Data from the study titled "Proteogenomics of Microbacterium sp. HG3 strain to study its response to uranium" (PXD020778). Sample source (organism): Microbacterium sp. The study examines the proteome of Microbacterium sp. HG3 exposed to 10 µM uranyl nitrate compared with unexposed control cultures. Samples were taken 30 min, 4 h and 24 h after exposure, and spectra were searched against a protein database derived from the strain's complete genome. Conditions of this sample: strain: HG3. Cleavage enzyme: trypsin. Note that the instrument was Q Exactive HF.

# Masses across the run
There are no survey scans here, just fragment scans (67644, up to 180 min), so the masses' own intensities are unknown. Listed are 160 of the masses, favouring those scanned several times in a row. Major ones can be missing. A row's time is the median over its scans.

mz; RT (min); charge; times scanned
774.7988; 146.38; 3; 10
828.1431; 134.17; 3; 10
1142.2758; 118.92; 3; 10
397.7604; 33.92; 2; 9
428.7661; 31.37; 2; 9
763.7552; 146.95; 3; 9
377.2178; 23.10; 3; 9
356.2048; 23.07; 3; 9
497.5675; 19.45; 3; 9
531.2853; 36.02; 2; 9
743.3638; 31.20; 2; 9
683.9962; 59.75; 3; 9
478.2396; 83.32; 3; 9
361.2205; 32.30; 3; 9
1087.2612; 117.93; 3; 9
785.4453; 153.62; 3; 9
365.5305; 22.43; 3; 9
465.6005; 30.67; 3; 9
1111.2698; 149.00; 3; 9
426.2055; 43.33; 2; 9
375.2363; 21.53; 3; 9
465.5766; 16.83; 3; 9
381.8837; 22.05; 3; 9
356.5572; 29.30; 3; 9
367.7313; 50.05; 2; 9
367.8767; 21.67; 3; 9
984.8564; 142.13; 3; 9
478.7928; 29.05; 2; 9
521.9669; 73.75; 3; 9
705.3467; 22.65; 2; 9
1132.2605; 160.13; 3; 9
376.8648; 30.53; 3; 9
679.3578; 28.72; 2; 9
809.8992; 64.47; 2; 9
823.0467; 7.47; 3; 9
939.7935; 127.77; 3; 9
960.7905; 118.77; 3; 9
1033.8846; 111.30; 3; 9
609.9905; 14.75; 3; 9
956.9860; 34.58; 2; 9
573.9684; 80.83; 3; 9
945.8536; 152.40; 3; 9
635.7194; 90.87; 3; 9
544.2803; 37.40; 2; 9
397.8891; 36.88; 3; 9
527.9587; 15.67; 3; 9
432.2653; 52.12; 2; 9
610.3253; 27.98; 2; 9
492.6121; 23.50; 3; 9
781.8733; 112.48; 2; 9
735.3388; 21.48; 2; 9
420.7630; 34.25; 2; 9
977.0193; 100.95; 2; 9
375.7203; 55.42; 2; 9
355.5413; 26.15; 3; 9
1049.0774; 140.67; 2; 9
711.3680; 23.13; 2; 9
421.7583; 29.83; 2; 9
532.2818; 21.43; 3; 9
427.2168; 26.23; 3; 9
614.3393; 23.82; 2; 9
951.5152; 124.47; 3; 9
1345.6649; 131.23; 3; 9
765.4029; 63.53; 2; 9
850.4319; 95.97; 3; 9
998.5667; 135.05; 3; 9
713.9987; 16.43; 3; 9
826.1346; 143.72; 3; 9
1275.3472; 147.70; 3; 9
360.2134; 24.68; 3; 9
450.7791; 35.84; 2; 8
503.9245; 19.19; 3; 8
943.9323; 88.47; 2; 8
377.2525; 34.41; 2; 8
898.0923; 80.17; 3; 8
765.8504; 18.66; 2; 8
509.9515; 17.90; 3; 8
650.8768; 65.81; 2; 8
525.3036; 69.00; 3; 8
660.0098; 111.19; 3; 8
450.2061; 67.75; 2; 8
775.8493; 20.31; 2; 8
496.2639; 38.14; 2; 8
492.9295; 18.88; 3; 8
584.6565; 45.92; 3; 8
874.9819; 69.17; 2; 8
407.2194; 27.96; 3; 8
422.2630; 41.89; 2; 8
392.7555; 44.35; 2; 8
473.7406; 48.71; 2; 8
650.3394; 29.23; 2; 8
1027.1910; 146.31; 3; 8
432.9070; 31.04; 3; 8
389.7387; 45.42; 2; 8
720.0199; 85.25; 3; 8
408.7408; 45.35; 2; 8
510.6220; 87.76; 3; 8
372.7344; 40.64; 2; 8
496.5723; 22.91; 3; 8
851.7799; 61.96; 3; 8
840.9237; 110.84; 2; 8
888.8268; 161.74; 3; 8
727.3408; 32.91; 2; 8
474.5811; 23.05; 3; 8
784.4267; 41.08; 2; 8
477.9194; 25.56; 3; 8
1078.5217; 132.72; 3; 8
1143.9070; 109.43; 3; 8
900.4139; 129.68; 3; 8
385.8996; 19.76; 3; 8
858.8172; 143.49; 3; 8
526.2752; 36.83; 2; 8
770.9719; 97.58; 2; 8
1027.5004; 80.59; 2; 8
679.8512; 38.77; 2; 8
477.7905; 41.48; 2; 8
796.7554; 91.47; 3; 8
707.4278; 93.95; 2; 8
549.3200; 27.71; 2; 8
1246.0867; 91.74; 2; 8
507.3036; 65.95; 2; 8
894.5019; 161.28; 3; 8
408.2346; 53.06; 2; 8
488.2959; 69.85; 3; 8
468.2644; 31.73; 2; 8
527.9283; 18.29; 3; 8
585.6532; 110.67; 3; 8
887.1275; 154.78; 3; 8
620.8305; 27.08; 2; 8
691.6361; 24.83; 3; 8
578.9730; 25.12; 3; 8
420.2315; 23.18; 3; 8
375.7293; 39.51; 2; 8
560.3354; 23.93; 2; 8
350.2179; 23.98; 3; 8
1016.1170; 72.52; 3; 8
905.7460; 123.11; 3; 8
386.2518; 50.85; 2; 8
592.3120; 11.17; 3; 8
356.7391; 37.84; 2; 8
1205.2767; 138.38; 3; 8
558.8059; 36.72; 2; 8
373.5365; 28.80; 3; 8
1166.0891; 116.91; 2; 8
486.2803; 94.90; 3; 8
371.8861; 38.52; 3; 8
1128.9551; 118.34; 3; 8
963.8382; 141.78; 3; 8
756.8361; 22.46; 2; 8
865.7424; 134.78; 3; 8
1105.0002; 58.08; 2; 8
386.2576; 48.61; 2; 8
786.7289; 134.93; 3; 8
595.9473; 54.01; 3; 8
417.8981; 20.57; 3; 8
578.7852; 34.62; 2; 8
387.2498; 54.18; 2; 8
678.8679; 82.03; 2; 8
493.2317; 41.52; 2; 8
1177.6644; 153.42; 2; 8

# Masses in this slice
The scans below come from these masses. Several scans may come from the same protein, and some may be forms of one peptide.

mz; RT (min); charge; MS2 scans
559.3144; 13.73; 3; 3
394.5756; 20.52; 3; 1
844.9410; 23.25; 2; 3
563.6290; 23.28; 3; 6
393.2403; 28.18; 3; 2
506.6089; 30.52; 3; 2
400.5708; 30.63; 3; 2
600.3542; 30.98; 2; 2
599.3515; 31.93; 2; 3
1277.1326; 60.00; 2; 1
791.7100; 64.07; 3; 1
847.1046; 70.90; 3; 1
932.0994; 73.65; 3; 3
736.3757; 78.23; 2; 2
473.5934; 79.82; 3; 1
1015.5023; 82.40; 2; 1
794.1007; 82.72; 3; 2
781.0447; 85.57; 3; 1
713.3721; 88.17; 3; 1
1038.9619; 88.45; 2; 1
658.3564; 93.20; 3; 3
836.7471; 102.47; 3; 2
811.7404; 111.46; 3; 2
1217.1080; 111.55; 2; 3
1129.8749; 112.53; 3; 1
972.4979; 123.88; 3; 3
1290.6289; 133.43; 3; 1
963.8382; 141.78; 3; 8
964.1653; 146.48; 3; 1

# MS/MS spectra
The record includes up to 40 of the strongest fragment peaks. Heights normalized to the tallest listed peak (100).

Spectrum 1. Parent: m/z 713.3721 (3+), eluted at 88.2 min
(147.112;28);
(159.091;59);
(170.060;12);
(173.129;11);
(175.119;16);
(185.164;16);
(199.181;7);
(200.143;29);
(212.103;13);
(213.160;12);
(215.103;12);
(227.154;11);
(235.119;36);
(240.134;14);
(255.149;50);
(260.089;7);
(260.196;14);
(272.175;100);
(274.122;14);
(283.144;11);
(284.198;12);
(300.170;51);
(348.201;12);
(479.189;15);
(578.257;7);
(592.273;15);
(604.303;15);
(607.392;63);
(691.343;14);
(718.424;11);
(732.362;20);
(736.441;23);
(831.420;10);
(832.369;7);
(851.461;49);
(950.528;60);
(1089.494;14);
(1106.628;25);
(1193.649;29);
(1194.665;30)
Marked peaks:
* 147.112 = y1+ +K
* 260.196 = y2+ +L
* 607.392 = y5+ +PHI
* 736.441 = y6+ +E
* 851.461 = y7+ +D
* 950.528 = y8+ +V
* 1106.628 = y10+ +GV
* 1193.649 = y11+ +S
* 300.170 = b2+ +WL
* 832.369 = b7+
* 1089.494 = b10+ +LSG
* 718.424 = y6-H2O+
* 272.175 = a2+
* 215.103 = internal VD
* 235.119 = internal PH
* 260.089 = internal SDG
* 274.122 = internal LC(cam)
* 348.201 = internal PHI
* 479.189 = internal DEPH
* 159.091 = W immonium
ID: WLLC(cam)SDGLSGVVDEPHILK
Estimated probability: 99%
Protein: Protein phosphatase 2C domain-containing protein (NMQ05_00160, A0ACD4B6I0, Microbacterium maritypicum)

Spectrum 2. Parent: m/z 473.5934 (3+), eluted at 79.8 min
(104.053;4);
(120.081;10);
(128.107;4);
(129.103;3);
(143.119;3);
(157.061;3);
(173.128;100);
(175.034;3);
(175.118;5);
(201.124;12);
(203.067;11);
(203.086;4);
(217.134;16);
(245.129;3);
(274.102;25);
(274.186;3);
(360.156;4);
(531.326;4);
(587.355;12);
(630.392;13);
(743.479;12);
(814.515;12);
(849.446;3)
Marked peaks:
* 531.326 = y4+
* 630.392 = y5+ +V
* 743.479 = y6+ +I
* 814.515 = y7+ +A
* 201.124 = b2+ +SL
* 129.103 = y1-H2O+
* 173.128 = a2+
* 203.067 = internal SD
* 203.086 = internal AM
* 274.102 = internal SDA
* 104.053 = M immonium
ID: SLSDAMAIVDRLK
Estimated probability: 90%
Protein: Protein phosphatase 2C domain-containing protein (NMQ05_00160, A0ACD4B6I0, Microbacterium maritypicum)

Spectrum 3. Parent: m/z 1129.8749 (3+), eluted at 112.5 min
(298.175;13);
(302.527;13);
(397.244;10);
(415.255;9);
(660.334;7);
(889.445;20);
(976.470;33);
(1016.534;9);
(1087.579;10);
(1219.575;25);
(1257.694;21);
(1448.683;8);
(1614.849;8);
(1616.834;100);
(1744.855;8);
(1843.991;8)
Marked peaks:
* 660.334 = y6+
* 889.445 = y9+ +GAT
* 976.470 = y10+ +S
* 1219.575 = y12+ +GW
* 1448.683 = y14+ +TQ
ID: EGGLTLEEIASGPASAAWAQTQGWSGATGEDLAR
Estimated probability: 60%

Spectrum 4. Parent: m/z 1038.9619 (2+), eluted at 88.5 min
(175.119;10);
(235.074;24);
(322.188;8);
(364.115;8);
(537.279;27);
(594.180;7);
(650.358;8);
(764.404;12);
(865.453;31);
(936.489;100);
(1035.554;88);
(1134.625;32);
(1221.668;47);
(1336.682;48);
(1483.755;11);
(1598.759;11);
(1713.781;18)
Marked peaks:
* 175.119 = y1+ +R
* 322.188 = y2+ +F
* 537.279 = y5+ +GGT
* 650.358 = y6+ +L
* 764.404 = y7+ +N
* 865.453 = y8+ +T
* 936.489 = y9+ +A
* 1035.554 = y10+ +V
* 1134.625 = y11+ +V
* 1221.668 = y12+ +S
* 1336.682 = y13+ +D
* 1483.755 = y14+ +F
* 1598.759 = y15+ +D
* 1713.781 = y16+ +D
* 235.074 = b2+ +M(ox)S
* 364.115 = b3+ +E
* 594.180 = b5+ +DD
ID: M(ox)SEDDFDSVVATNLGGTFR
Estimated probability: 99%
Protein: Beta-ketoacyl-ACP reductase (NMQ05_08155, A0ACD4BAD6, Microbacterium maritypicum)

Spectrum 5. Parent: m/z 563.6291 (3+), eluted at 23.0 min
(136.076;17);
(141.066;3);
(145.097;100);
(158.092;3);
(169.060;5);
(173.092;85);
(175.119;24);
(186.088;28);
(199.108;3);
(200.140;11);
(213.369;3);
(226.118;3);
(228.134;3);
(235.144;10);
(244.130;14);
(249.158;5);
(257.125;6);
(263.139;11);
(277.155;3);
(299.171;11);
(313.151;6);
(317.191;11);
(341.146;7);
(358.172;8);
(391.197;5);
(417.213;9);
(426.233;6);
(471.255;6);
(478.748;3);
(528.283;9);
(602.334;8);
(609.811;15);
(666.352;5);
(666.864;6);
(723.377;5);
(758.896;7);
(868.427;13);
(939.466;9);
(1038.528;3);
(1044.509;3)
Marked peaks:
* 175.119 = y1+ +R
* 317.191 = y3+ +AA
* 602.334 = y5+ +RE
* 478.748 = y9++
* 528.283 = y10++ +V
* 609.811 = y11++ +Y
* 666.352 = y12++ +L
* 723.377 = y13++ +N
* 758.896 = y14++ +A
* 173.092 = b2+ +TA
* 244.130 = b3+ +A
* 358.172 = b4+ +N
* 471.255 = b5+ +L
* 158.092 = y1-NH3+
* 868.427 = y8-NH3+
* 939.466 = y9-NH3+
* 1038.528 = y10-NH3+
* 226.118 = b3-H2O+
* 341.146 = b4-NH3+
* 145.097 = a2+
* 186.088 = internal AN
* 200.140 = internal NL-CO
* 228.134 = internal NL
* 235.144 = internal YV-CO
* 249.158 = internal LY-CO
* 257.125 = internal AAN
* 263.139 = internal YV
* 277.155 = internal LY
* 299.171 = internal ANL
* 391.197 = internal NLY
* 136.076 = Y immonium
ID: TAANLYVAPADREAAR
Estimated probability: 99%

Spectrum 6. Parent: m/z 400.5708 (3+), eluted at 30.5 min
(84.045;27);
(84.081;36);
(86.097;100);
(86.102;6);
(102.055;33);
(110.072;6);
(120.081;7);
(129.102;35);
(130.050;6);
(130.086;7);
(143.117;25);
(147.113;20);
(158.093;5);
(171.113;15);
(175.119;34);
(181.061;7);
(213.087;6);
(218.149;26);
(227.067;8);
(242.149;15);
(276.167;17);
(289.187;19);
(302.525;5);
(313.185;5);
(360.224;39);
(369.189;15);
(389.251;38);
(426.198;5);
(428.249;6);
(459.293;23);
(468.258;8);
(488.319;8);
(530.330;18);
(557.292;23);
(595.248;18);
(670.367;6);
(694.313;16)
Marked peaks:
* 147.113 = y1+ +K
* 218.149 = y2+ +A
* 289.187 = y3+ +A
* 360.224 = y4+ +A
* 459.293 = y5+ +V
* 530.330 = y6+ +A
* 428.249 = b4+
* 557.292 = b5+ +E
* 129.102 = y1-H2O+
* 130.086 = y1-NH3+
* 143.117 = internal AV-CO
* 171.113 = internal AV
* 242.149 = internal AVA
* 313.185 = internal AVAA
* 84.045 = E-H2O immonium
* 84.081 = K-NH3 immonium
* 86.097 = L/I immonium
* 102.055 = E immonium
ID: KADIELAVAAAK
Estimated probability: 99%

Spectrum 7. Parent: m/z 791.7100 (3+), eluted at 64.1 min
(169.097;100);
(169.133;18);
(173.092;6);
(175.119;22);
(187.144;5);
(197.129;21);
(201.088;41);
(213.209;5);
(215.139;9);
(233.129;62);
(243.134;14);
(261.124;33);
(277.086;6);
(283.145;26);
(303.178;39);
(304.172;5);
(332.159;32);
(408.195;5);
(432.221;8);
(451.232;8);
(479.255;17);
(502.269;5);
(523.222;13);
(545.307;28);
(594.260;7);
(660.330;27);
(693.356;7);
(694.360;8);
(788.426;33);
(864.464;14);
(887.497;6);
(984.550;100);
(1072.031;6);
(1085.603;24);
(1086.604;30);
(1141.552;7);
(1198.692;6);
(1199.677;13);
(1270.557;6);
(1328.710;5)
Marked peaks:
* 175.119 = y1+ +R
* 303.178 = y3+ +GA
* 432.221 = y4+ +E
* 545.307 = y5+ +I
* 660.330 = y6+ +D
* 788.426 = y7+ +K
* 887.497 = y8+ +V
* 984.550 = y9+ +P
* 1085.603 = y10+ +T
* 1198.692 = y11+ +L
* 169.097 = b2+ +AP
* 332.159 = b3+ +Y
* 594.260 = b5+ +FD
* 169.133 = internal PV-CO
* 187.144 = internal LT-CO
* 197.129 = internal PV
* 215.139 = internal LT
* 233.129 = internal PY-CO
* 243.134 = internal EL
* 261.124 = internal PY
* 277.086 = internal M(ox)E
* 408.195 = internal PYF
* 523.222 = internal PYFD
* 1086.604 = y10+ isotope
ID: APYFDGM(ox)TM(ox)ELTPVKDIEGAR
Estimated probability: 99%

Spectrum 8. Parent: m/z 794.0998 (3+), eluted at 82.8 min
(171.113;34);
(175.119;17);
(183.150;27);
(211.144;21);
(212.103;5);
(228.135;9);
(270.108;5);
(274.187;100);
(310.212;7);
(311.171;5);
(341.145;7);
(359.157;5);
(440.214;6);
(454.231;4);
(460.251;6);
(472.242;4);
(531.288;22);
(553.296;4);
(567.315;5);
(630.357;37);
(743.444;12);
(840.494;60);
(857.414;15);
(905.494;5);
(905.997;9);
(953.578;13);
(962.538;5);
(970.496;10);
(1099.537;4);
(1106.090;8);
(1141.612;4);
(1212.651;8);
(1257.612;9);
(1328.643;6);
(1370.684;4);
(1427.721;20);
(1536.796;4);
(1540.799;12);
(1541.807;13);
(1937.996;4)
Marked peaks:
* 175.119 = y1+ +R
* 274.187 = y2+ +V
* 460.251 = y4+ +AD
* 531.288 = y5+ +A
* 630.357 = y6+ +V
* 743.444 = y7+ +I
* 840.494 = y8+ +P
* 953.578 = y9+ +L
* 1212.651 = y12+ +SGD
* 905.494 = y18++
* 171.113 = b2+ +VA
* 228.135 = b3+ +G
* 1427.721 = b15+
* 1540.799 = b16+ +L
* 311.171 = b4-H2O+
* 440.214 = b5-H2O+
* 553.296 = b6-H2O+
* 183.150 = internal LP-CO
* 211.144 = internal LP
* 310.212 = internal PIV
* 359.157 = internal AGTE
* 567.315 = internal PIVAAD
* 905.997 = y18++ isotope
* 1541.807 = b16+ isotope
ID: VAGTELGGVRIDSGDLPIVAADVR
Estimated probability: 99%

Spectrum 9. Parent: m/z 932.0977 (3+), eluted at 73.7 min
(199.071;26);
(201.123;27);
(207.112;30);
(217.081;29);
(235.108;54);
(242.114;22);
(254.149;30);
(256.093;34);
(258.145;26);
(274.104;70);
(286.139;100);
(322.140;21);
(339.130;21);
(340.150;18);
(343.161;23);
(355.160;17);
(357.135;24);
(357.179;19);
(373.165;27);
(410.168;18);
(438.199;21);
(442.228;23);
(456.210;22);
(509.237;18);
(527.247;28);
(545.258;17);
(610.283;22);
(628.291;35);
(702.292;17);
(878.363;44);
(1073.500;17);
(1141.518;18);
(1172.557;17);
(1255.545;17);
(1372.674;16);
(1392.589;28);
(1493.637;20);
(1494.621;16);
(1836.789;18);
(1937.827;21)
Marked peaks:
* 340.150 = y3+ +YAS
* 878.363 = y8+
* 1255.545 = y11+ +DYV
* 1392.589 = y12+ +H
* 1493.637 = y13+ +T
* 286.139 = b3+ +VGE
* 373.165 = b4+ +S
* 545.258 = b6+ +TA
* 322.140 = y3-H2O+
* 355.160 = b4-H2O+
* 456.210 = b5-H2O+
* 527.247 = b6-H2O+
* 628.291 = b7-H2O+
* 258.145 = a3+
* 256.093 = internal GES-H2O
* 274.104 = internal GES
* 343.161 = internal NDL
ID: VGESTATVLTNDLTHDYVHENSAYAS
Estimated probability: 90%

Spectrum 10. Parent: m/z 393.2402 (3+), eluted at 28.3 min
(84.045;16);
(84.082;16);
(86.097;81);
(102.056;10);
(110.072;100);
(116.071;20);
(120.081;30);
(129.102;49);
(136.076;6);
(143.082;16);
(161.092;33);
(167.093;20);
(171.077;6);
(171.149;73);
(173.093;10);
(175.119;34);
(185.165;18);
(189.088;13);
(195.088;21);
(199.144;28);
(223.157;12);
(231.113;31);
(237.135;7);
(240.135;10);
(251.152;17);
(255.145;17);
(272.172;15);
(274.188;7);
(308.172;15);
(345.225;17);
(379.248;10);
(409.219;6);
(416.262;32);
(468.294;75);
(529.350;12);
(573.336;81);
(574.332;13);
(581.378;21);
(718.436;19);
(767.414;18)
Marked peaks:
* 175.119 = y1+ +R
* 573.336 = y5+
* 767.414 = y7+ +GH
* 199.144 = b2+ +VV
* 171.149 = a2+
* 308.172 = internal LGH
* 86.097 = L/I immonium
* 110.072 = H immonium
ID: VVVLGHPTLSR
Estimated probability: 60%
Protein: 2-succinyl-5-enolpyruvyl-6-hydroxy-3-cyclohexene-1-carboxylate synthase (menD, A0AAD4A0A1, Microbacterium maritypicum), if the peptide is right

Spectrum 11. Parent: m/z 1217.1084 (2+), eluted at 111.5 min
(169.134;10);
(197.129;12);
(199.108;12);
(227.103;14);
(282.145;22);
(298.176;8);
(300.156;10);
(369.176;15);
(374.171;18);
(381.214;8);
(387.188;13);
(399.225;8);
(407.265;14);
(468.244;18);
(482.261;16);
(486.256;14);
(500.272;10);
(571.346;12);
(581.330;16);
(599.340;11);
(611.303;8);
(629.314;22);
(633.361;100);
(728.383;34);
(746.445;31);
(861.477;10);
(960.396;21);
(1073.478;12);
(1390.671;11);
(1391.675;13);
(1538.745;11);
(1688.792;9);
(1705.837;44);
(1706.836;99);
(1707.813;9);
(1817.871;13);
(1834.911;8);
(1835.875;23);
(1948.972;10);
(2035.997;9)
Marked peaks:
* 407.265 = y3+ +FLK
* 633.361 = y5+ +PE
* 746.445 = y6+ +I
* 861.477 = y7+ +D
* 1390.671 = y12+
* 1705.837 = y15+ +PAF
* 197.129 = b2+ +VP
* 298.176 = b3+ +T
* 399.225 = b4+ +T
* 486.256 = b5+ +S
* 599.340 = b6+ +I
* 728.383 = b7+ +E
* 1688.792 = y15-NH3+
* 381.214 = b4-H2O+
* 468.244 = b5-H2O+
* 581.330 = b6-H2O+
* 169.134 = a2+
* 571.346 = a6+
* 199.108 = internal PT
* 227.103 = internal EP
* 282.145 = internal PTT-H2O
* 300.156 = internal PTT
* 374.171 = internal PEF
* 387.188 = internal PTTS
* 500.272 = internal PTTSI
* 629.314 = internal PTTSIE
* 1391.675 = y12+ isotope
ID: VPTTSIEPAFADDDIDIPEFLK
Estimated probability: 99%

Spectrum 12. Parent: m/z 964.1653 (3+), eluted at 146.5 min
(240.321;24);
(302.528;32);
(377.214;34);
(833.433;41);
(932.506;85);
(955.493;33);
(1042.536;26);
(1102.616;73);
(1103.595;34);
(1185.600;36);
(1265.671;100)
Marked peaks:
* 377.214 = y3+ +TTR
* 833.433 = y7+
* 932.506 = y8+ +V
* 1102.616 = y10+ +GI
* 1265.671 = y11+ +Y
* 955.493 = b8+
* 1042.536 = b9+ +S
ID: DIDRDNILSAAQALEYGIVDQ(deam)VLTTR
Estimated probability: 85%

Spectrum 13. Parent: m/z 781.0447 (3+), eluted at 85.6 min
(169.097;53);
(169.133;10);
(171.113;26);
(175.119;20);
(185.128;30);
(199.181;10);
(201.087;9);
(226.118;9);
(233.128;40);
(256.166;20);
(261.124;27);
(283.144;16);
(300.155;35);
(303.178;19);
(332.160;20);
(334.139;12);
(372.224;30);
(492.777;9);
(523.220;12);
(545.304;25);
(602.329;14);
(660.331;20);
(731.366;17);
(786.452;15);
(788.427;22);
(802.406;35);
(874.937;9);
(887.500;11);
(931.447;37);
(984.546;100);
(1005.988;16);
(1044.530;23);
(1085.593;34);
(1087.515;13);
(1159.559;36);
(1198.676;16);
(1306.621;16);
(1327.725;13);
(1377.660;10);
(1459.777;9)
Against scan 7, this peptide measures about 32.00 Da lighter. Shared peaks include that scan's y3+, y5+, y6+, y7+, y8+, y9+, y10+ and y11+.
Marked peaks:
* 175.119 = y1+ +R
* 303.178 = y3+ +GA
* 545.304 = y5+ +IE
* 660.331 = y6+ +D
* 788.427 = y7+ +K
* 887.500 = y8+ +V
* 984.546 = y9+ +P
* 492.777 = y9++
* 1085.593 = y10+ +T
* 1198.676 = y11+ +L
* 1327.725 = y12+ +E
* 169.097 = b2+ +AP
* 332.160 = b3+ +Y
* 233.128 = internal PY-CO
* 261.124 = internal PY
* 300.155 = internal IEG
* 523.220 = internal PYFD
ID: APYFDGMTMELTPVKDIEGAR
Estimated probability: 99%
Apparently also in the isolation window: LAAFDLEAEAENLR/2 at m/z 781.40, with b2+ 185.128, b3+ 256.166, y5+ 602.329, y6+ 731.366, y7+ 802.406, y8+ 931.447, y9+ 1044.530, y10+ 1159.559, y11+ 1306.621, y12+ 1377.660

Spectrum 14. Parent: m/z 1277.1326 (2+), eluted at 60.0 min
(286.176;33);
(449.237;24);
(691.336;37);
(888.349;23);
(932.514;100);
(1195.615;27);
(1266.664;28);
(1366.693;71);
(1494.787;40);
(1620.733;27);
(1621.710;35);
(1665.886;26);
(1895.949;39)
Marked peaks:
* 449.237 = y4+
* 691.336 = y6+ +NQ
* 932.514 = y8+ +KL
* 1366.693 = y12+
* 1494.787 = y13+ +K
* 286.176 = b3+ +TAL
* 888.349 = b9+
* 1620.733 = b16+
ID: TALAGEDDDAVKTAFDKLNQSQSK at M+1
Estimated probability: 90%

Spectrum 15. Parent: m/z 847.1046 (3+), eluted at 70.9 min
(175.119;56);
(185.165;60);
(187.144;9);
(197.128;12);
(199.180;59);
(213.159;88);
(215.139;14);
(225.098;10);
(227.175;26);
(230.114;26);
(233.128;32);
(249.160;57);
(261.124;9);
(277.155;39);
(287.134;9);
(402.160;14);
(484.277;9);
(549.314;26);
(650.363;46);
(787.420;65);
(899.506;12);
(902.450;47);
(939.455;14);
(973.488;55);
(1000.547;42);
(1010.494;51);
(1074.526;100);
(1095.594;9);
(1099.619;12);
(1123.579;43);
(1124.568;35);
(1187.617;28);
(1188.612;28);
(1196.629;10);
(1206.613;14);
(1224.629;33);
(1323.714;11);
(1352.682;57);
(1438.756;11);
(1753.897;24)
Marked peaks:
* 175.119 = y1+ +R
* 549.314 = y4+ +FVQ
* 650.363 = y5+ +T
* 787.420 = y6+ +H
* 902.450 = y7+ +D
* 973.488 = y8+ +A
* 1074.526 = y9+ +T
* 1187.617 = y10+ +I
* 277.155 = b2+ +IY
* 939.455 = b7+
* 1010.494 = b8+ +A
* 1123.579 = b9+ +L
* 1224.629 = b10+ +T
* 1352.682 = b11+ +Q
* 1206.613 = b10-H2O+
* 249.160 = a2+
* 1196.629 = a10+
* 187.144 = internal LT-CO
* 197.128 = internal LT-H2O
* 215.139 = internal LT
* 230.114 = internal TQ
* 1188.612 = y10+ isotope
ID: IYLYRDDALTQITADHTFVQR
Estimated probability: 99%
Protein: Protein phosphatase 2C domain-containing protein (NMQ05_00160, A0ACD4B6I0, Microbacterium maritypicum)
Apparently also in the isolation window: LIEQLSGGVHALSHVTGGGIAANLAR/3 at m/z 847.81, with b2+ 227.175, b4+ 484.277, y10+ 899.506, y11+ 1000.547, y12+ 1099.619, y14+ 1323.714

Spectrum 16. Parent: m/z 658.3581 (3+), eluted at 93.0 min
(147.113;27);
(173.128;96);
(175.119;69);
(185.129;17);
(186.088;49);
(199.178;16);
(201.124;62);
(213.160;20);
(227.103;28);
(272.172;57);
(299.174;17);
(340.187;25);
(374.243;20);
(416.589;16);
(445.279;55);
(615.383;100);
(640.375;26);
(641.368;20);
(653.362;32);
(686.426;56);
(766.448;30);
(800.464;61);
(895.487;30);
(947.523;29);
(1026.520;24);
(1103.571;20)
Marked peaks:
* 147.113 = y1+ +K
* 374.243 = y3+ +NL
* 445.279 = y4+ +A
* 615.383 = y6+ +GL
* 686.426 = y7+ +A
* 800.464 = y8+ +N
* 947.523 = y9+ +F
* 186.088 = b2+ +GQ
* 653.362 = b6+
* 766.448 = b7+ +I
* 895.487 = b8+ +E
* 1026.520 = b9+ +M
* 185.129 = internal LA
* 227.103 = internal PE
* 299.174 = internal LAN
* 340.187 = internal PEL
ID: GQKPELIEMFNAGLANLK
Estimated probability: 99%

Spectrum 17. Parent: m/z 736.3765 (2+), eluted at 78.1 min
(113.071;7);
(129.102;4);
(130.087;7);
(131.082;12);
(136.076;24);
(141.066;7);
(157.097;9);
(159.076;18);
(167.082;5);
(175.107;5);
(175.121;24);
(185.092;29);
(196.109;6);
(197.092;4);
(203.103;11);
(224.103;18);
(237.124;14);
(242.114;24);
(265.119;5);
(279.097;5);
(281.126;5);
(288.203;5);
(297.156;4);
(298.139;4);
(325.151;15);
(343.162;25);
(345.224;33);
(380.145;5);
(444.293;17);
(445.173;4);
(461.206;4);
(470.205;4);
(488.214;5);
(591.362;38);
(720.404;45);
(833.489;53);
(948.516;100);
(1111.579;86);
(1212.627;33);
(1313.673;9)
Marked peaks:
* 175.121 = y1+ +R
* 288.203 = y2+ +I
* 345.224 = y3+ +G
* 444.293 = y4+ +V
* 591.362 = y5+ +F
* 720.404 = y6+ +E
* 833.489 = y7+ +L
* 948.516 = y8+ +D
* 1111.579 = y9+ +Y
* 1212.627 = y10+ +T
* 1313.673 = y11+ +T
* 159.076 = b2+ +GT
* 141.066 = b2-H2O+
* 242.114 = b3-H2O+
* 343.162 = b4-H2O+
* 131.082 = a2+
* 129.102 = internal VG-CO
* 157.097 = internal VG
* 175.107 = internal TT-CO
* 185.092 = internal TT-H2O
* 203.103 = internal TT
* 237.124 = internal TY-CO
* 265.119 = internal TY
* 279.097 = internal YD
* 380.145 = internal TYD
* 136.076 = Y immonium
ID: GTTTYDLEFVGIR
Estimated probability: 85%
Other possibilities: GTTTYDIEFVGIR (10%)
The sequence fits with Ile and with Leu.

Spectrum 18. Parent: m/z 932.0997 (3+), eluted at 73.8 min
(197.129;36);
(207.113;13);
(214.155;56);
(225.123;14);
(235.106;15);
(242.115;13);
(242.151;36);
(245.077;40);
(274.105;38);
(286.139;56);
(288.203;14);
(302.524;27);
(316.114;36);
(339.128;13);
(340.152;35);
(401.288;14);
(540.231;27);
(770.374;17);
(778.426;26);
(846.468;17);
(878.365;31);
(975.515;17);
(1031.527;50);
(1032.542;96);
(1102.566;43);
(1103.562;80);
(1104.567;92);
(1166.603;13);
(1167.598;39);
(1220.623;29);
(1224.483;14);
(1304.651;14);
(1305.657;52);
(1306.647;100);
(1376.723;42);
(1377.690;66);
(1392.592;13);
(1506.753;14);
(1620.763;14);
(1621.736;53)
The same precursor as scan 9 and at about the same time. Recurring here: that scan's b3+, y3+, y8+ and y12+.
Marked peaks:
* 340.152 = y3+ +YAS
* 878.365 = y8+
* 1392.592 = y12+
* 286.139 = b3+ +VGE
* 770.374 = b15++
ID: VGESTATVLTNDLTHDYVHENSAYAS
Estimated probability: 60%

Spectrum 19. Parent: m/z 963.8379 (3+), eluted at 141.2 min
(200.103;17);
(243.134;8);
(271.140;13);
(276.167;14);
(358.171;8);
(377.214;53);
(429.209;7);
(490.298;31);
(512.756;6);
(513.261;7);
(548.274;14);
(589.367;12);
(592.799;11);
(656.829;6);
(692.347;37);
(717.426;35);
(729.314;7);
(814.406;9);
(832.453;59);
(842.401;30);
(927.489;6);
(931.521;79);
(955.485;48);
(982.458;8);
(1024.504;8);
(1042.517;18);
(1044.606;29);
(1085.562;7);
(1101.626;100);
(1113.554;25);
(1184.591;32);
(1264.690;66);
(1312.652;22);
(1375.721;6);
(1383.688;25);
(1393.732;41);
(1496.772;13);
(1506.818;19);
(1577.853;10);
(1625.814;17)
Relative to scan 12, the neutral mass is about 0.98 Da lighter. The peaks in common include scan 12's b8+, b9+ and y3+. Moved by the same mass: that scan's y7+ to 832.453, y8+ to 931.521, y10+ to 1101.626, y11+ to 1264.690.
Marked peaks:
* 276.167 = y2+ +TR
* 377.214 = y3+ +T
* 490.298 = y4+ +L
* 589.367 = y5+ +V
* 717.426 = y6+ +Q
* 832.453 = y7+ +D
* 931.521 = y8+ +V
* 1044.606 = y9+ +I
* 1101.626 = y10+ +G
* 1264.690 = y11+ +Y
* 1393.732 = y12+ +E
* 1506.818 = y13+ +L
* 1577.853 = y14+ +A
* 729.314 = b6+
* 842.401 = b7+ +I
* 955.485 = b8+ +L
* 1042.517 = b9+ +S
* 1113.554 = b10+ +A
* 1184.591 = b11+ +A
* 592.799 = b11++
* 1312.652 = b12+ +Q
* 656.829 = b12++
* 1383.688 = b13+ +A
* 692.347 = b13++
* 1496.772 = b14+ +L
* 1625.814 = b15+ +E
* 1375.721 = y12-H2O+
* 1024.504 = b9-H2O+
* 512.756 = b9-H2O++
* 548.274 = b10-H2O++
* 814.406 = a7+
* 927.489 = a8+
* 1085.562 = a10+
* 200.103 = internal AQ
* 243.134 = internal LE
* 271.140 = internal AAQ
* 358.171 = internal SAAQ
* 513.261 = b9-H2O++ isotope
ID: DIDRDNILSAAQALEYGIVDQVLTTR
Estimated probability: 99%

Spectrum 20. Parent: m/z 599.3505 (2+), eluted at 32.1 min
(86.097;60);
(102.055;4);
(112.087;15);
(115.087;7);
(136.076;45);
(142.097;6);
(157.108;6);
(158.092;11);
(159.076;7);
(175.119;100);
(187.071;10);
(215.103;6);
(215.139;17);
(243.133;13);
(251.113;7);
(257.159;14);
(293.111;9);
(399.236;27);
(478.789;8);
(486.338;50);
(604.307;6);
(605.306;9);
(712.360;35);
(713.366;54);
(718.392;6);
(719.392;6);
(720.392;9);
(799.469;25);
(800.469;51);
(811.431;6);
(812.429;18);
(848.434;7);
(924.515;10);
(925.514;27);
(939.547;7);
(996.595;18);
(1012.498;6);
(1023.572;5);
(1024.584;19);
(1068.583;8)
Marked peaks:
* 175.119 = y1+ +R
* 486.338 = y4+ +VLV
* 799.469 = y7+ +PTD
* 243.133 = b2+ +IE
* 399.236 = b3+ +R
* 712.360 = b6+ +PTD
* 811.431 = b7+ +V
* 924.515 = b8+ +L
* 1023.572 = b9+ +V
* 157.108 = y1-H2O+
* 158.092 = y1-NH3+
* 257.159 = y2-NH3+
* 215.139 = a2+
* 215.103 = internal DV
* 86.097 = L/I immonium
* 102.055 = E immonium
* 112.087 = R-NH3 immonium
ID: IERPTDVLVR
Estimated probability: 99%

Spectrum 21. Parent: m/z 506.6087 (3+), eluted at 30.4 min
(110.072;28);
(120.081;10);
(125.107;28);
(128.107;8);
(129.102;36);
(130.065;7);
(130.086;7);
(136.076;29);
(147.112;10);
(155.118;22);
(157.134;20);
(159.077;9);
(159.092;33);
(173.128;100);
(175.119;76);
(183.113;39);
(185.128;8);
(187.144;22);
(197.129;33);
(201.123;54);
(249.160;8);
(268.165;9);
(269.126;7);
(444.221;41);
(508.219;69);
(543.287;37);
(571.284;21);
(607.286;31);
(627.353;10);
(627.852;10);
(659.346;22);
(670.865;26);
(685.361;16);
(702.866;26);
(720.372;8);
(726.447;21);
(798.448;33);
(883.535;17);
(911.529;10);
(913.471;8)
Marked peaks:
* 175.119 = y1+ +R
* 508.219 = y4+ +GM(ox)E
* 607.286 = y5+ +V
* 720.372 = y6+ +L
* 659.346 = y11++
* 702.866 = y12++ +S
* 201.123 = b2+ +LS
* 798.448 = b7+
* 911.529 = b8+ +L
* 444.221 = y4-CH4SO+
* 543.287 = y5-CH4SO+
* 913.471 = y8-CH4SO+
* 627.353 = y11-CH4SO++
* 670.865 = y12-CH4SO++
* 183.113 = b2-H2O+
* 173.128 = a2+
* 883.535 = a8+
* 157.134 = internal AL-CO
* 159.077 = internal SA
* 185.128 = internal AL
* 627.852 = y11-CH4SO++ isotope
ID: LSALREQLVGM(ox)ER
Estimated probability: 99%

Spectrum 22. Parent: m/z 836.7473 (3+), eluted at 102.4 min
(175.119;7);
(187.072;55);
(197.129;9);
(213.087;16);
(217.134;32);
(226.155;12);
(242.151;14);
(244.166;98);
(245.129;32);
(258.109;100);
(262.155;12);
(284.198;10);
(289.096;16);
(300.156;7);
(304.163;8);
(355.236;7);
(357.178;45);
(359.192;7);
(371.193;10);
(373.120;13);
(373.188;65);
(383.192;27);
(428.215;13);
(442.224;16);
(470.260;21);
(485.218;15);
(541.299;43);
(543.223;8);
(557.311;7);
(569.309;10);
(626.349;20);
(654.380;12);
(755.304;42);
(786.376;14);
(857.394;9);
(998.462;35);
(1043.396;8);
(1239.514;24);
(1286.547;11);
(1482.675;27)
Marked peaks:
* 244.166 = y2+ +PK
* 359.192 = y3+ +D
* 626.349 = y6+ +PGL
* 786.376 = y7+ +C(cam)
* 998.462 = y9+ +PD
* 1286.547 = y11+ +C(cam)Q
* 1482.675 = y13+ +PV
* 187.072 = b2+ +DA
* 258.109 = b3+ +A
* 357.178 = b4+ +V
* 470.260 = b5+ +L
* 541.299 = b6+ +A
* 654.380 = b7+ +L
* 226.155 = y2-H2O+
* 197.129 = internal PV
* 213.087 = internal PD
* 217.134 = internal PF-CO
* 242.151 = internal AAV
* 245.129 = internal PF
* 284.198 = internal AVL
* 289.096 = internal C(cam)Q
* 355.236 = internal AAVL
* 373.120 = internal PDC(cam)
* 373.188 = internal PFQ
* 383.192 = internal PGLD
* 485.218 = internal QPVC(cam)
* 569.309 = internal PFQPV
ID: DAAVLALPFQPVC(cam)QPDC(cam)PGLDPK
Estimated probability: 99%
Protein: DUF177 domain-containing protein (NMQ05_09805, A0ACD4BAP4, Microbacterium maritypicum)

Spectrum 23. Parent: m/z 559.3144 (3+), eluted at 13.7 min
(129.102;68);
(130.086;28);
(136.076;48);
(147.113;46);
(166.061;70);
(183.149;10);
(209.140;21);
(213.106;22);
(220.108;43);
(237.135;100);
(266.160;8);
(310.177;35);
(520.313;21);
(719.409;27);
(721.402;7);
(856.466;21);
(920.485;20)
Marked peaks:
* 147.113 = y1+ +K
* 310.177 = y2+ +Y
* 520.313 = y4+ +PI
* 719.409 = y7+ +GAA
* 856.466 = y8+ +H
* 237.135 = b2+ +VH
* 129.102 = y1-H2O+
* 130.086 = y1-NH3+
* 209.140 = a2+
* 266.160 = internal HK
* 136.076 = Y immonium
ID: VHKVGDAIHGAAPIYK
Estimated probability: 90%

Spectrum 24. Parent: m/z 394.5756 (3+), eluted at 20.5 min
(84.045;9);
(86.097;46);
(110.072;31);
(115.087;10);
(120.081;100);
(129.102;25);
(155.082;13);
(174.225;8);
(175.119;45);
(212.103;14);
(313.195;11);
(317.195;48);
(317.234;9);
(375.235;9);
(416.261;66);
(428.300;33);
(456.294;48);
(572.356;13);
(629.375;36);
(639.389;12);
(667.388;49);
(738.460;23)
Marked peaks:
* 175.119 = y1+ +R
* 317.195 = y3+ +AA
* 416.261 = y4+ +V
* 572.356 = y6+ +GV
* 629.375 = y7+ +G
* 456.294 = b4+
* 667.388 = b7+ +PGG
* 120.081 = b2-NH3++
* 428.300 = a4+
* 155.082 = internal PG
* 212.103 = internal PGG
ID: RVTVPGGVVAAR
Estimated probability: 99%

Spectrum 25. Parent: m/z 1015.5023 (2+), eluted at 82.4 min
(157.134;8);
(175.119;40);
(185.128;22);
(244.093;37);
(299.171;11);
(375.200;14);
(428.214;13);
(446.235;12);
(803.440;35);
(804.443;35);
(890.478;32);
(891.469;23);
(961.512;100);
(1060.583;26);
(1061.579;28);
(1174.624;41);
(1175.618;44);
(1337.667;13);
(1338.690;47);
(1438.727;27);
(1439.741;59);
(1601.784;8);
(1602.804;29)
Marked peaks:
* 175.119 = y1+ +R
* 375.200 = y3+ +AE
* 446.235 = y4+ +A
* 803.440 = y7+ +PFL
* 890.478 = y8+ +S
* 961.512 = y9+ +A
* 1060.583 = y10+ +V
* 1175.618 = y11+ +D
* 1338.690 = y12+ +Y
* 1439.741 = y13+ +T
* 1602.804 = y14+ +Y
* 185.128 = b2+ +LA
* 299.171 = b3+ +N
* 428.214 = b4+ +E
* 157.134 = a2+
* 244.093 = internal NE
* 804.443 = y7+ isotope
* 1061.579 = y10+ isotope
ID: LANEYTYDVASPFLAAER
Estimated probability: 95%

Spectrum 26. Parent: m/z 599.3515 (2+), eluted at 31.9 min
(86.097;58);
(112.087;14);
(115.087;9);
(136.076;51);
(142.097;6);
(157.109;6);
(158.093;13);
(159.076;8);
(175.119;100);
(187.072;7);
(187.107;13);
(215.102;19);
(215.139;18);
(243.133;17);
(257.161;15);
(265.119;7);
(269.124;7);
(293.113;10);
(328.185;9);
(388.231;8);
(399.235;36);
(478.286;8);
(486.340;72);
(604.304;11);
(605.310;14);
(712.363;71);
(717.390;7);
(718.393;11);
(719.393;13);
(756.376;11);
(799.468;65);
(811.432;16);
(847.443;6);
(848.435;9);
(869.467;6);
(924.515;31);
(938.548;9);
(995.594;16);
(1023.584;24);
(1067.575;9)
The same precursor as scan 20 and at about the same time. Shared peaks include scan 20's b3+, b6+, b7+, b8+, b9+, y1+, y4+ and y7+.
Marked peaks:
* 175.119 = y1+ +R
* 486.340 = y4+ +VLV
* 799.468 = y7+ +PTD
* 478.286 = y8++ +R
* 243.133 = b2+ +IE
* 399.235 = b3+ +R
* 712.363 = b6+ +PTD
* 811.432 = b7+ +V
* 924.515 = b8+ +L
* 1023.584 = b9+ +V
* 157.109 = y1-H2O+
* 158.093 = y1-NH3+
* 257.161 = y2-NH3+
* 938.548 = y8-NH3+
* 1067.575 = y9-NH3+
* 215.139 = a2+
* 995.594 = a9+
* 187.107 = internal DV-CO
* 215.102 = internal DV
* 328.185 = internal DVL
* 86.097 = L/I immonium
* 112.087 = R-NH3 immonium
ID: IERPTDVLVR
Estimated probability: 99%

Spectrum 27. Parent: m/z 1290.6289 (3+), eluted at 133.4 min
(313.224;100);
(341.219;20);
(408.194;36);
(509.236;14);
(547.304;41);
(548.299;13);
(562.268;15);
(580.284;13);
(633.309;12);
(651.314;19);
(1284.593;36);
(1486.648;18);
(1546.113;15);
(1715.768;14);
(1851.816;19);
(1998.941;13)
Marked peaks:
* 547.304 = y5+
* 1284.593 = y12+
* 1486.648 = y14+ +SD
* 1851.816 = y17+ +HEV
* 341.219 = b4+
* 313.224 = a4+
* 408.194 = internal PYF
* 651.314 = internal PYFTAA
ID: LAGVPYFTAAPDVLDEVLFHEVSDSSATEFDAAMVR
Estimated probability: 60%

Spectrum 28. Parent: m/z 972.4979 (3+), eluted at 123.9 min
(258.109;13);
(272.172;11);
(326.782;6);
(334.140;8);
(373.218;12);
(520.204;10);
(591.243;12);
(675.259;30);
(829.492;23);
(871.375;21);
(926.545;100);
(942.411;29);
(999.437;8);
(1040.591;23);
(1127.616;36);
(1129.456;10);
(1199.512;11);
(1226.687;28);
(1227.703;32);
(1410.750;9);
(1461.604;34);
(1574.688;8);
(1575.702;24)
Marked peaks:
* 272.172 = y2+ +PR
* 373.218 = y3+ +T
* 829.492 = y7+
* 926.545 = y8+ +P
* 1040.591 = y9+ +N
* 1127.616 = y10+ +S
* 1226.687 = y11+ +V
* 258.109 = internal AGE
* 334.140 = internal AFD
ID: (pyro)-QGSMFEPLAGEAFDLIVSNPPFVITPR
Estimated probability: 90%

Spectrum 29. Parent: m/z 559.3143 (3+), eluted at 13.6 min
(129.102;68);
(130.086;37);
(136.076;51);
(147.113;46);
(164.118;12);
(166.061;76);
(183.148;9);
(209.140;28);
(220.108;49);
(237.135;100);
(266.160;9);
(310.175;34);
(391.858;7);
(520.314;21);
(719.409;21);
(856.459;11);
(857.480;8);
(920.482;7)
The same precursor as scan 23 and at about the same time. Shared peaks include scan 23's b2+, y1+, y2+, y4+ and y7+.
Marked peaks:
* 147.113 = y1+ +K
* 310.175 = y2+ +Y
* 520.314 = y4+ +PI
* 719.409 = y7+ +GAA
* 237.135 = b2+ +VH
* 129.102 = y1-H2O+
* 130.086 = y1-NH3+
* 209.140 = a2+
* 266.160 = internal HK
* 136.076 = Y immonium
ID: VHKVGDAIHGAAPIYK
Estimated probability: 90%

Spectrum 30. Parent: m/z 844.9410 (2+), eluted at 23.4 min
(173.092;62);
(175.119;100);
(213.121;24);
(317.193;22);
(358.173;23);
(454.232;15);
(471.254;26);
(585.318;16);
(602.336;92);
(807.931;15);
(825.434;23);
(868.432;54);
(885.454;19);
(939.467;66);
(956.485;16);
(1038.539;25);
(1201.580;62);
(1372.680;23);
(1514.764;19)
The same neutral mass as scan 5, at another charge and at about the same time. Shared peaks include scan 5's b2+, b4+, b5+, y1+, y3+ and y5+.
Marked peaks:
* 175.119 = y1+ +R
* 317.193 = y3+ +AA
* 602.336 = y5+ +RE
* 885.454 = y8+ +PAD
* 956.485 = y9+ +A
* 173.092 = b2+ +TA
* 358.173 = b4+ +AN
* 471.254 = b5+ +L
* 1372.680 = b13+
* 1514.764 = b15+ +AA
* 868.432 = y8-NH3+
* 939.467 = y9-NH3+
* 1038.539 = y10-NH3+
* 454.232 = b5-NH3+
ID: TAANLYVAPADREAAR
Estimated probability: 99%

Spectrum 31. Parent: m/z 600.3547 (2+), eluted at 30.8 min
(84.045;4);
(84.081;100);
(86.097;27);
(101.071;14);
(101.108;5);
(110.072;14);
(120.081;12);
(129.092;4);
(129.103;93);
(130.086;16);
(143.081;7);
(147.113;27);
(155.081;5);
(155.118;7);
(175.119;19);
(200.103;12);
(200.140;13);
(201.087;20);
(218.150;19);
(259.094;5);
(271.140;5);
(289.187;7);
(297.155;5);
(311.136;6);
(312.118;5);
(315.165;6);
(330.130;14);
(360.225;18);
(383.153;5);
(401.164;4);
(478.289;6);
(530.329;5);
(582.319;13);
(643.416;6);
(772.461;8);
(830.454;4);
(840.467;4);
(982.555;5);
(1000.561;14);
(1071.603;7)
The same neutral mass as scan 6, in a different charge state and at about the same time. Shared peaks include that scan's y1+, y2+, y3+, y4+ and y6+.
Marked peaks:
* 147.113 = y1+ +K
* 218.150 = y2+ +A
* 289.187 = y3+ +A
* 360.225 = y4+ +A
* 530.329 = y6+ +AV
* 643.416 = y7+ +L
* 772.461 = y8+ +E
* 1000.561 = y10+ +DI
* 1071.603 = y11+ +A
* 200.140 = b2+ +KA
* 315.165 = b3+ +D
* 840.467 = b8+
* 982.555 = b10+ +AA
* 129.103 = y1-H2O+
* 130.086 = y1-NH3+
* 297.155 = b3-H2O+
* 101.108 = a1+
* 84.045 = E-H2O immonium
* 84.081 = K-NH3 immonium
* 86.097 = L/I immonium
ID: KADIELAVAAAK
Estimated probability: 99%

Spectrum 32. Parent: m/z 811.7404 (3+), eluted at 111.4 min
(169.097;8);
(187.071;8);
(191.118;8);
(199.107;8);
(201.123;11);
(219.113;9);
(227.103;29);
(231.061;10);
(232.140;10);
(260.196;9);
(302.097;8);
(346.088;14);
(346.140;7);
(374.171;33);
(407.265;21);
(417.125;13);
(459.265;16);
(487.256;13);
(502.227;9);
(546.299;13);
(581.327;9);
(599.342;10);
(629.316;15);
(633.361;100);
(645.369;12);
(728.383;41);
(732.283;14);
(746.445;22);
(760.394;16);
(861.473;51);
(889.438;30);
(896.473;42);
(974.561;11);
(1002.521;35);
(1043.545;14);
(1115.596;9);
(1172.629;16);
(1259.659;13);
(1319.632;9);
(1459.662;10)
Same neutral mass as scan 11, at another charge and at about the same time. Recurring here: scan 11's b6+, b7+, y3+, y5+, y6+ and y7+.
Marked peaks:
* 260.196 = y2+ +LK
* 407.265 = y3+ +F
* 633.361 = y5+ +PE
* 746.445 = y6+ +I
* 861.473 = y7+ +D
* 974.561 = y8+ +I
* 1319.632 = y11+ +DDD
* 599.342 = b6+
* 728.383 = b7+ +E
* 896.473 = b9+ +PA
* 1043.545 = b10+ +F
* 1459.662 = b14+
* 581.327 = b6-H2O+
* 169.097 = internal PA
* 187.071 = internal AD
* 191.118 = internal AF-CO
* 199.107 = internal PT
* 201.123 = internal SI
* 219.113 = internal AF
* 227.103 = internal EP
* 231.061 = internal DD
* 302.097 = internal ADD
* 346.088 = internal DDD
* 374.171 = internal PEF
* 417.125 = internal ADDD
* 487.256 = internal IPEF
* 502.227 = internal PAFAD
* 629.316 = internal PTTSIE
ID: VPTTSIEPAFADDDIDIPEFLK
Estimated probability: 98%

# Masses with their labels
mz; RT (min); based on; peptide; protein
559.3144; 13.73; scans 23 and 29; VHKVGDAIHGAAPIYK; -
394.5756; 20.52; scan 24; RVTVPGGVVAAR; -
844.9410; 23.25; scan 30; TAANLYVAPADREAAR; -
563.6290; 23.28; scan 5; TAANLYVAPADREAAR; -
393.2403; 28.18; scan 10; VVVLGHPTLSR (uncertain); menD, if the peptide is right
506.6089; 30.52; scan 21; LSALREQLVGM(ox)ER; -
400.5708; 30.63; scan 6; KADIELAVAAAK; -
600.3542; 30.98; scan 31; KADIELAVAAAK; -
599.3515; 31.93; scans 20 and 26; IERPTDVLVR; -
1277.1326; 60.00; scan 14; TALAGEDDDAVKTAFDKLNQSQSK at M+1; -
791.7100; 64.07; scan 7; APYFDGM(ox)TM(ox)ELTPVKDIEGAR; -
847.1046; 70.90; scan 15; IYLYRDDALTQITADHTFVQR; Protein phosphatase 2C domain-containing protein (A0ACD4B6I0)
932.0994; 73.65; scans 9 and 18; VGESTATVLTNDLTHDYVHENSAYAS; -
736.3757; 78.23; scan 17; GTTTYDLEFVGIR; -
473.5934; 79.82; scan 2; SLSDAMAIVDRLK; Protein phosphatase 2C domain-containing protein (A0ACD4B6I0)
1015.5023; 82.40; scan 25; LANEYTYDVASPFLAAER; -
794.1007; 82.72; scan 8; VAGTELGGVRIDSGDLPIVAADVR; -
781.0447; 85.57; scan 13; APYFDGMTMELTPVKDIEGAR; -
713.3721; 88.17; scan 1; WLLC(cam)SDGLSGVVDEPHILK; Protein phosphatase 2C domain-containing protein (A0ACD4B6I0)
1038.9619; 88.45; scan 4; M(ox)SEDDFDSVVATNLGGTFR; Beta-ketoacyl-ACP reductase (A0ACD4BAD6)
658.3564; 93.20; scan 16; GQKPELIEMFNAGLANLK; -
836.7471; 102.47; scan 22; DAAVLALPFQPVC(cam)QPDC(cam)PGLDPK; DUF177 domain-containing protein (A0ACD4BAP4)
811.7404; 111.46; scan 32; VPTTSIEPAFADDDIDIPEFLK; -
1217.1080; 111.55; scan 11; VPTTSIEPAFADDDIDIPEFLK; -
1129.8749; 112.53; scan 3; EGGLTLEEIASGPASAAWAQTQGWSGATGEDLAR (uncertain); -
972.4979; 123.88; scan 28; (pyro)-QGSMFEPLAGEAFDLIVSNPPFVITPR; -
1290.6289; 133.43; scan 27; LAGVPYFTAAPDVLDEVLFHEVSDSSATEFDAAMVR (uncertain); -
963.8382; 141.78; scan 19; DIDRDNILSAAQALEYGIVDQVLTTR; -
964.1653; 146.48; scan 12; DIDRDNILSAAQALEYGIVDQ(deam)VLTTR; -

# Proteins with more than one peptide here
- Scans 1, 2 and 15: 3 peptides of Protein phosphatase 2C domain-containing protein (NMQ05_00160, A0ACD4B6I0, Microbacterium maritypicum). These scans cover residues 119-139, 186-204 and 393-405 of its 433 residues.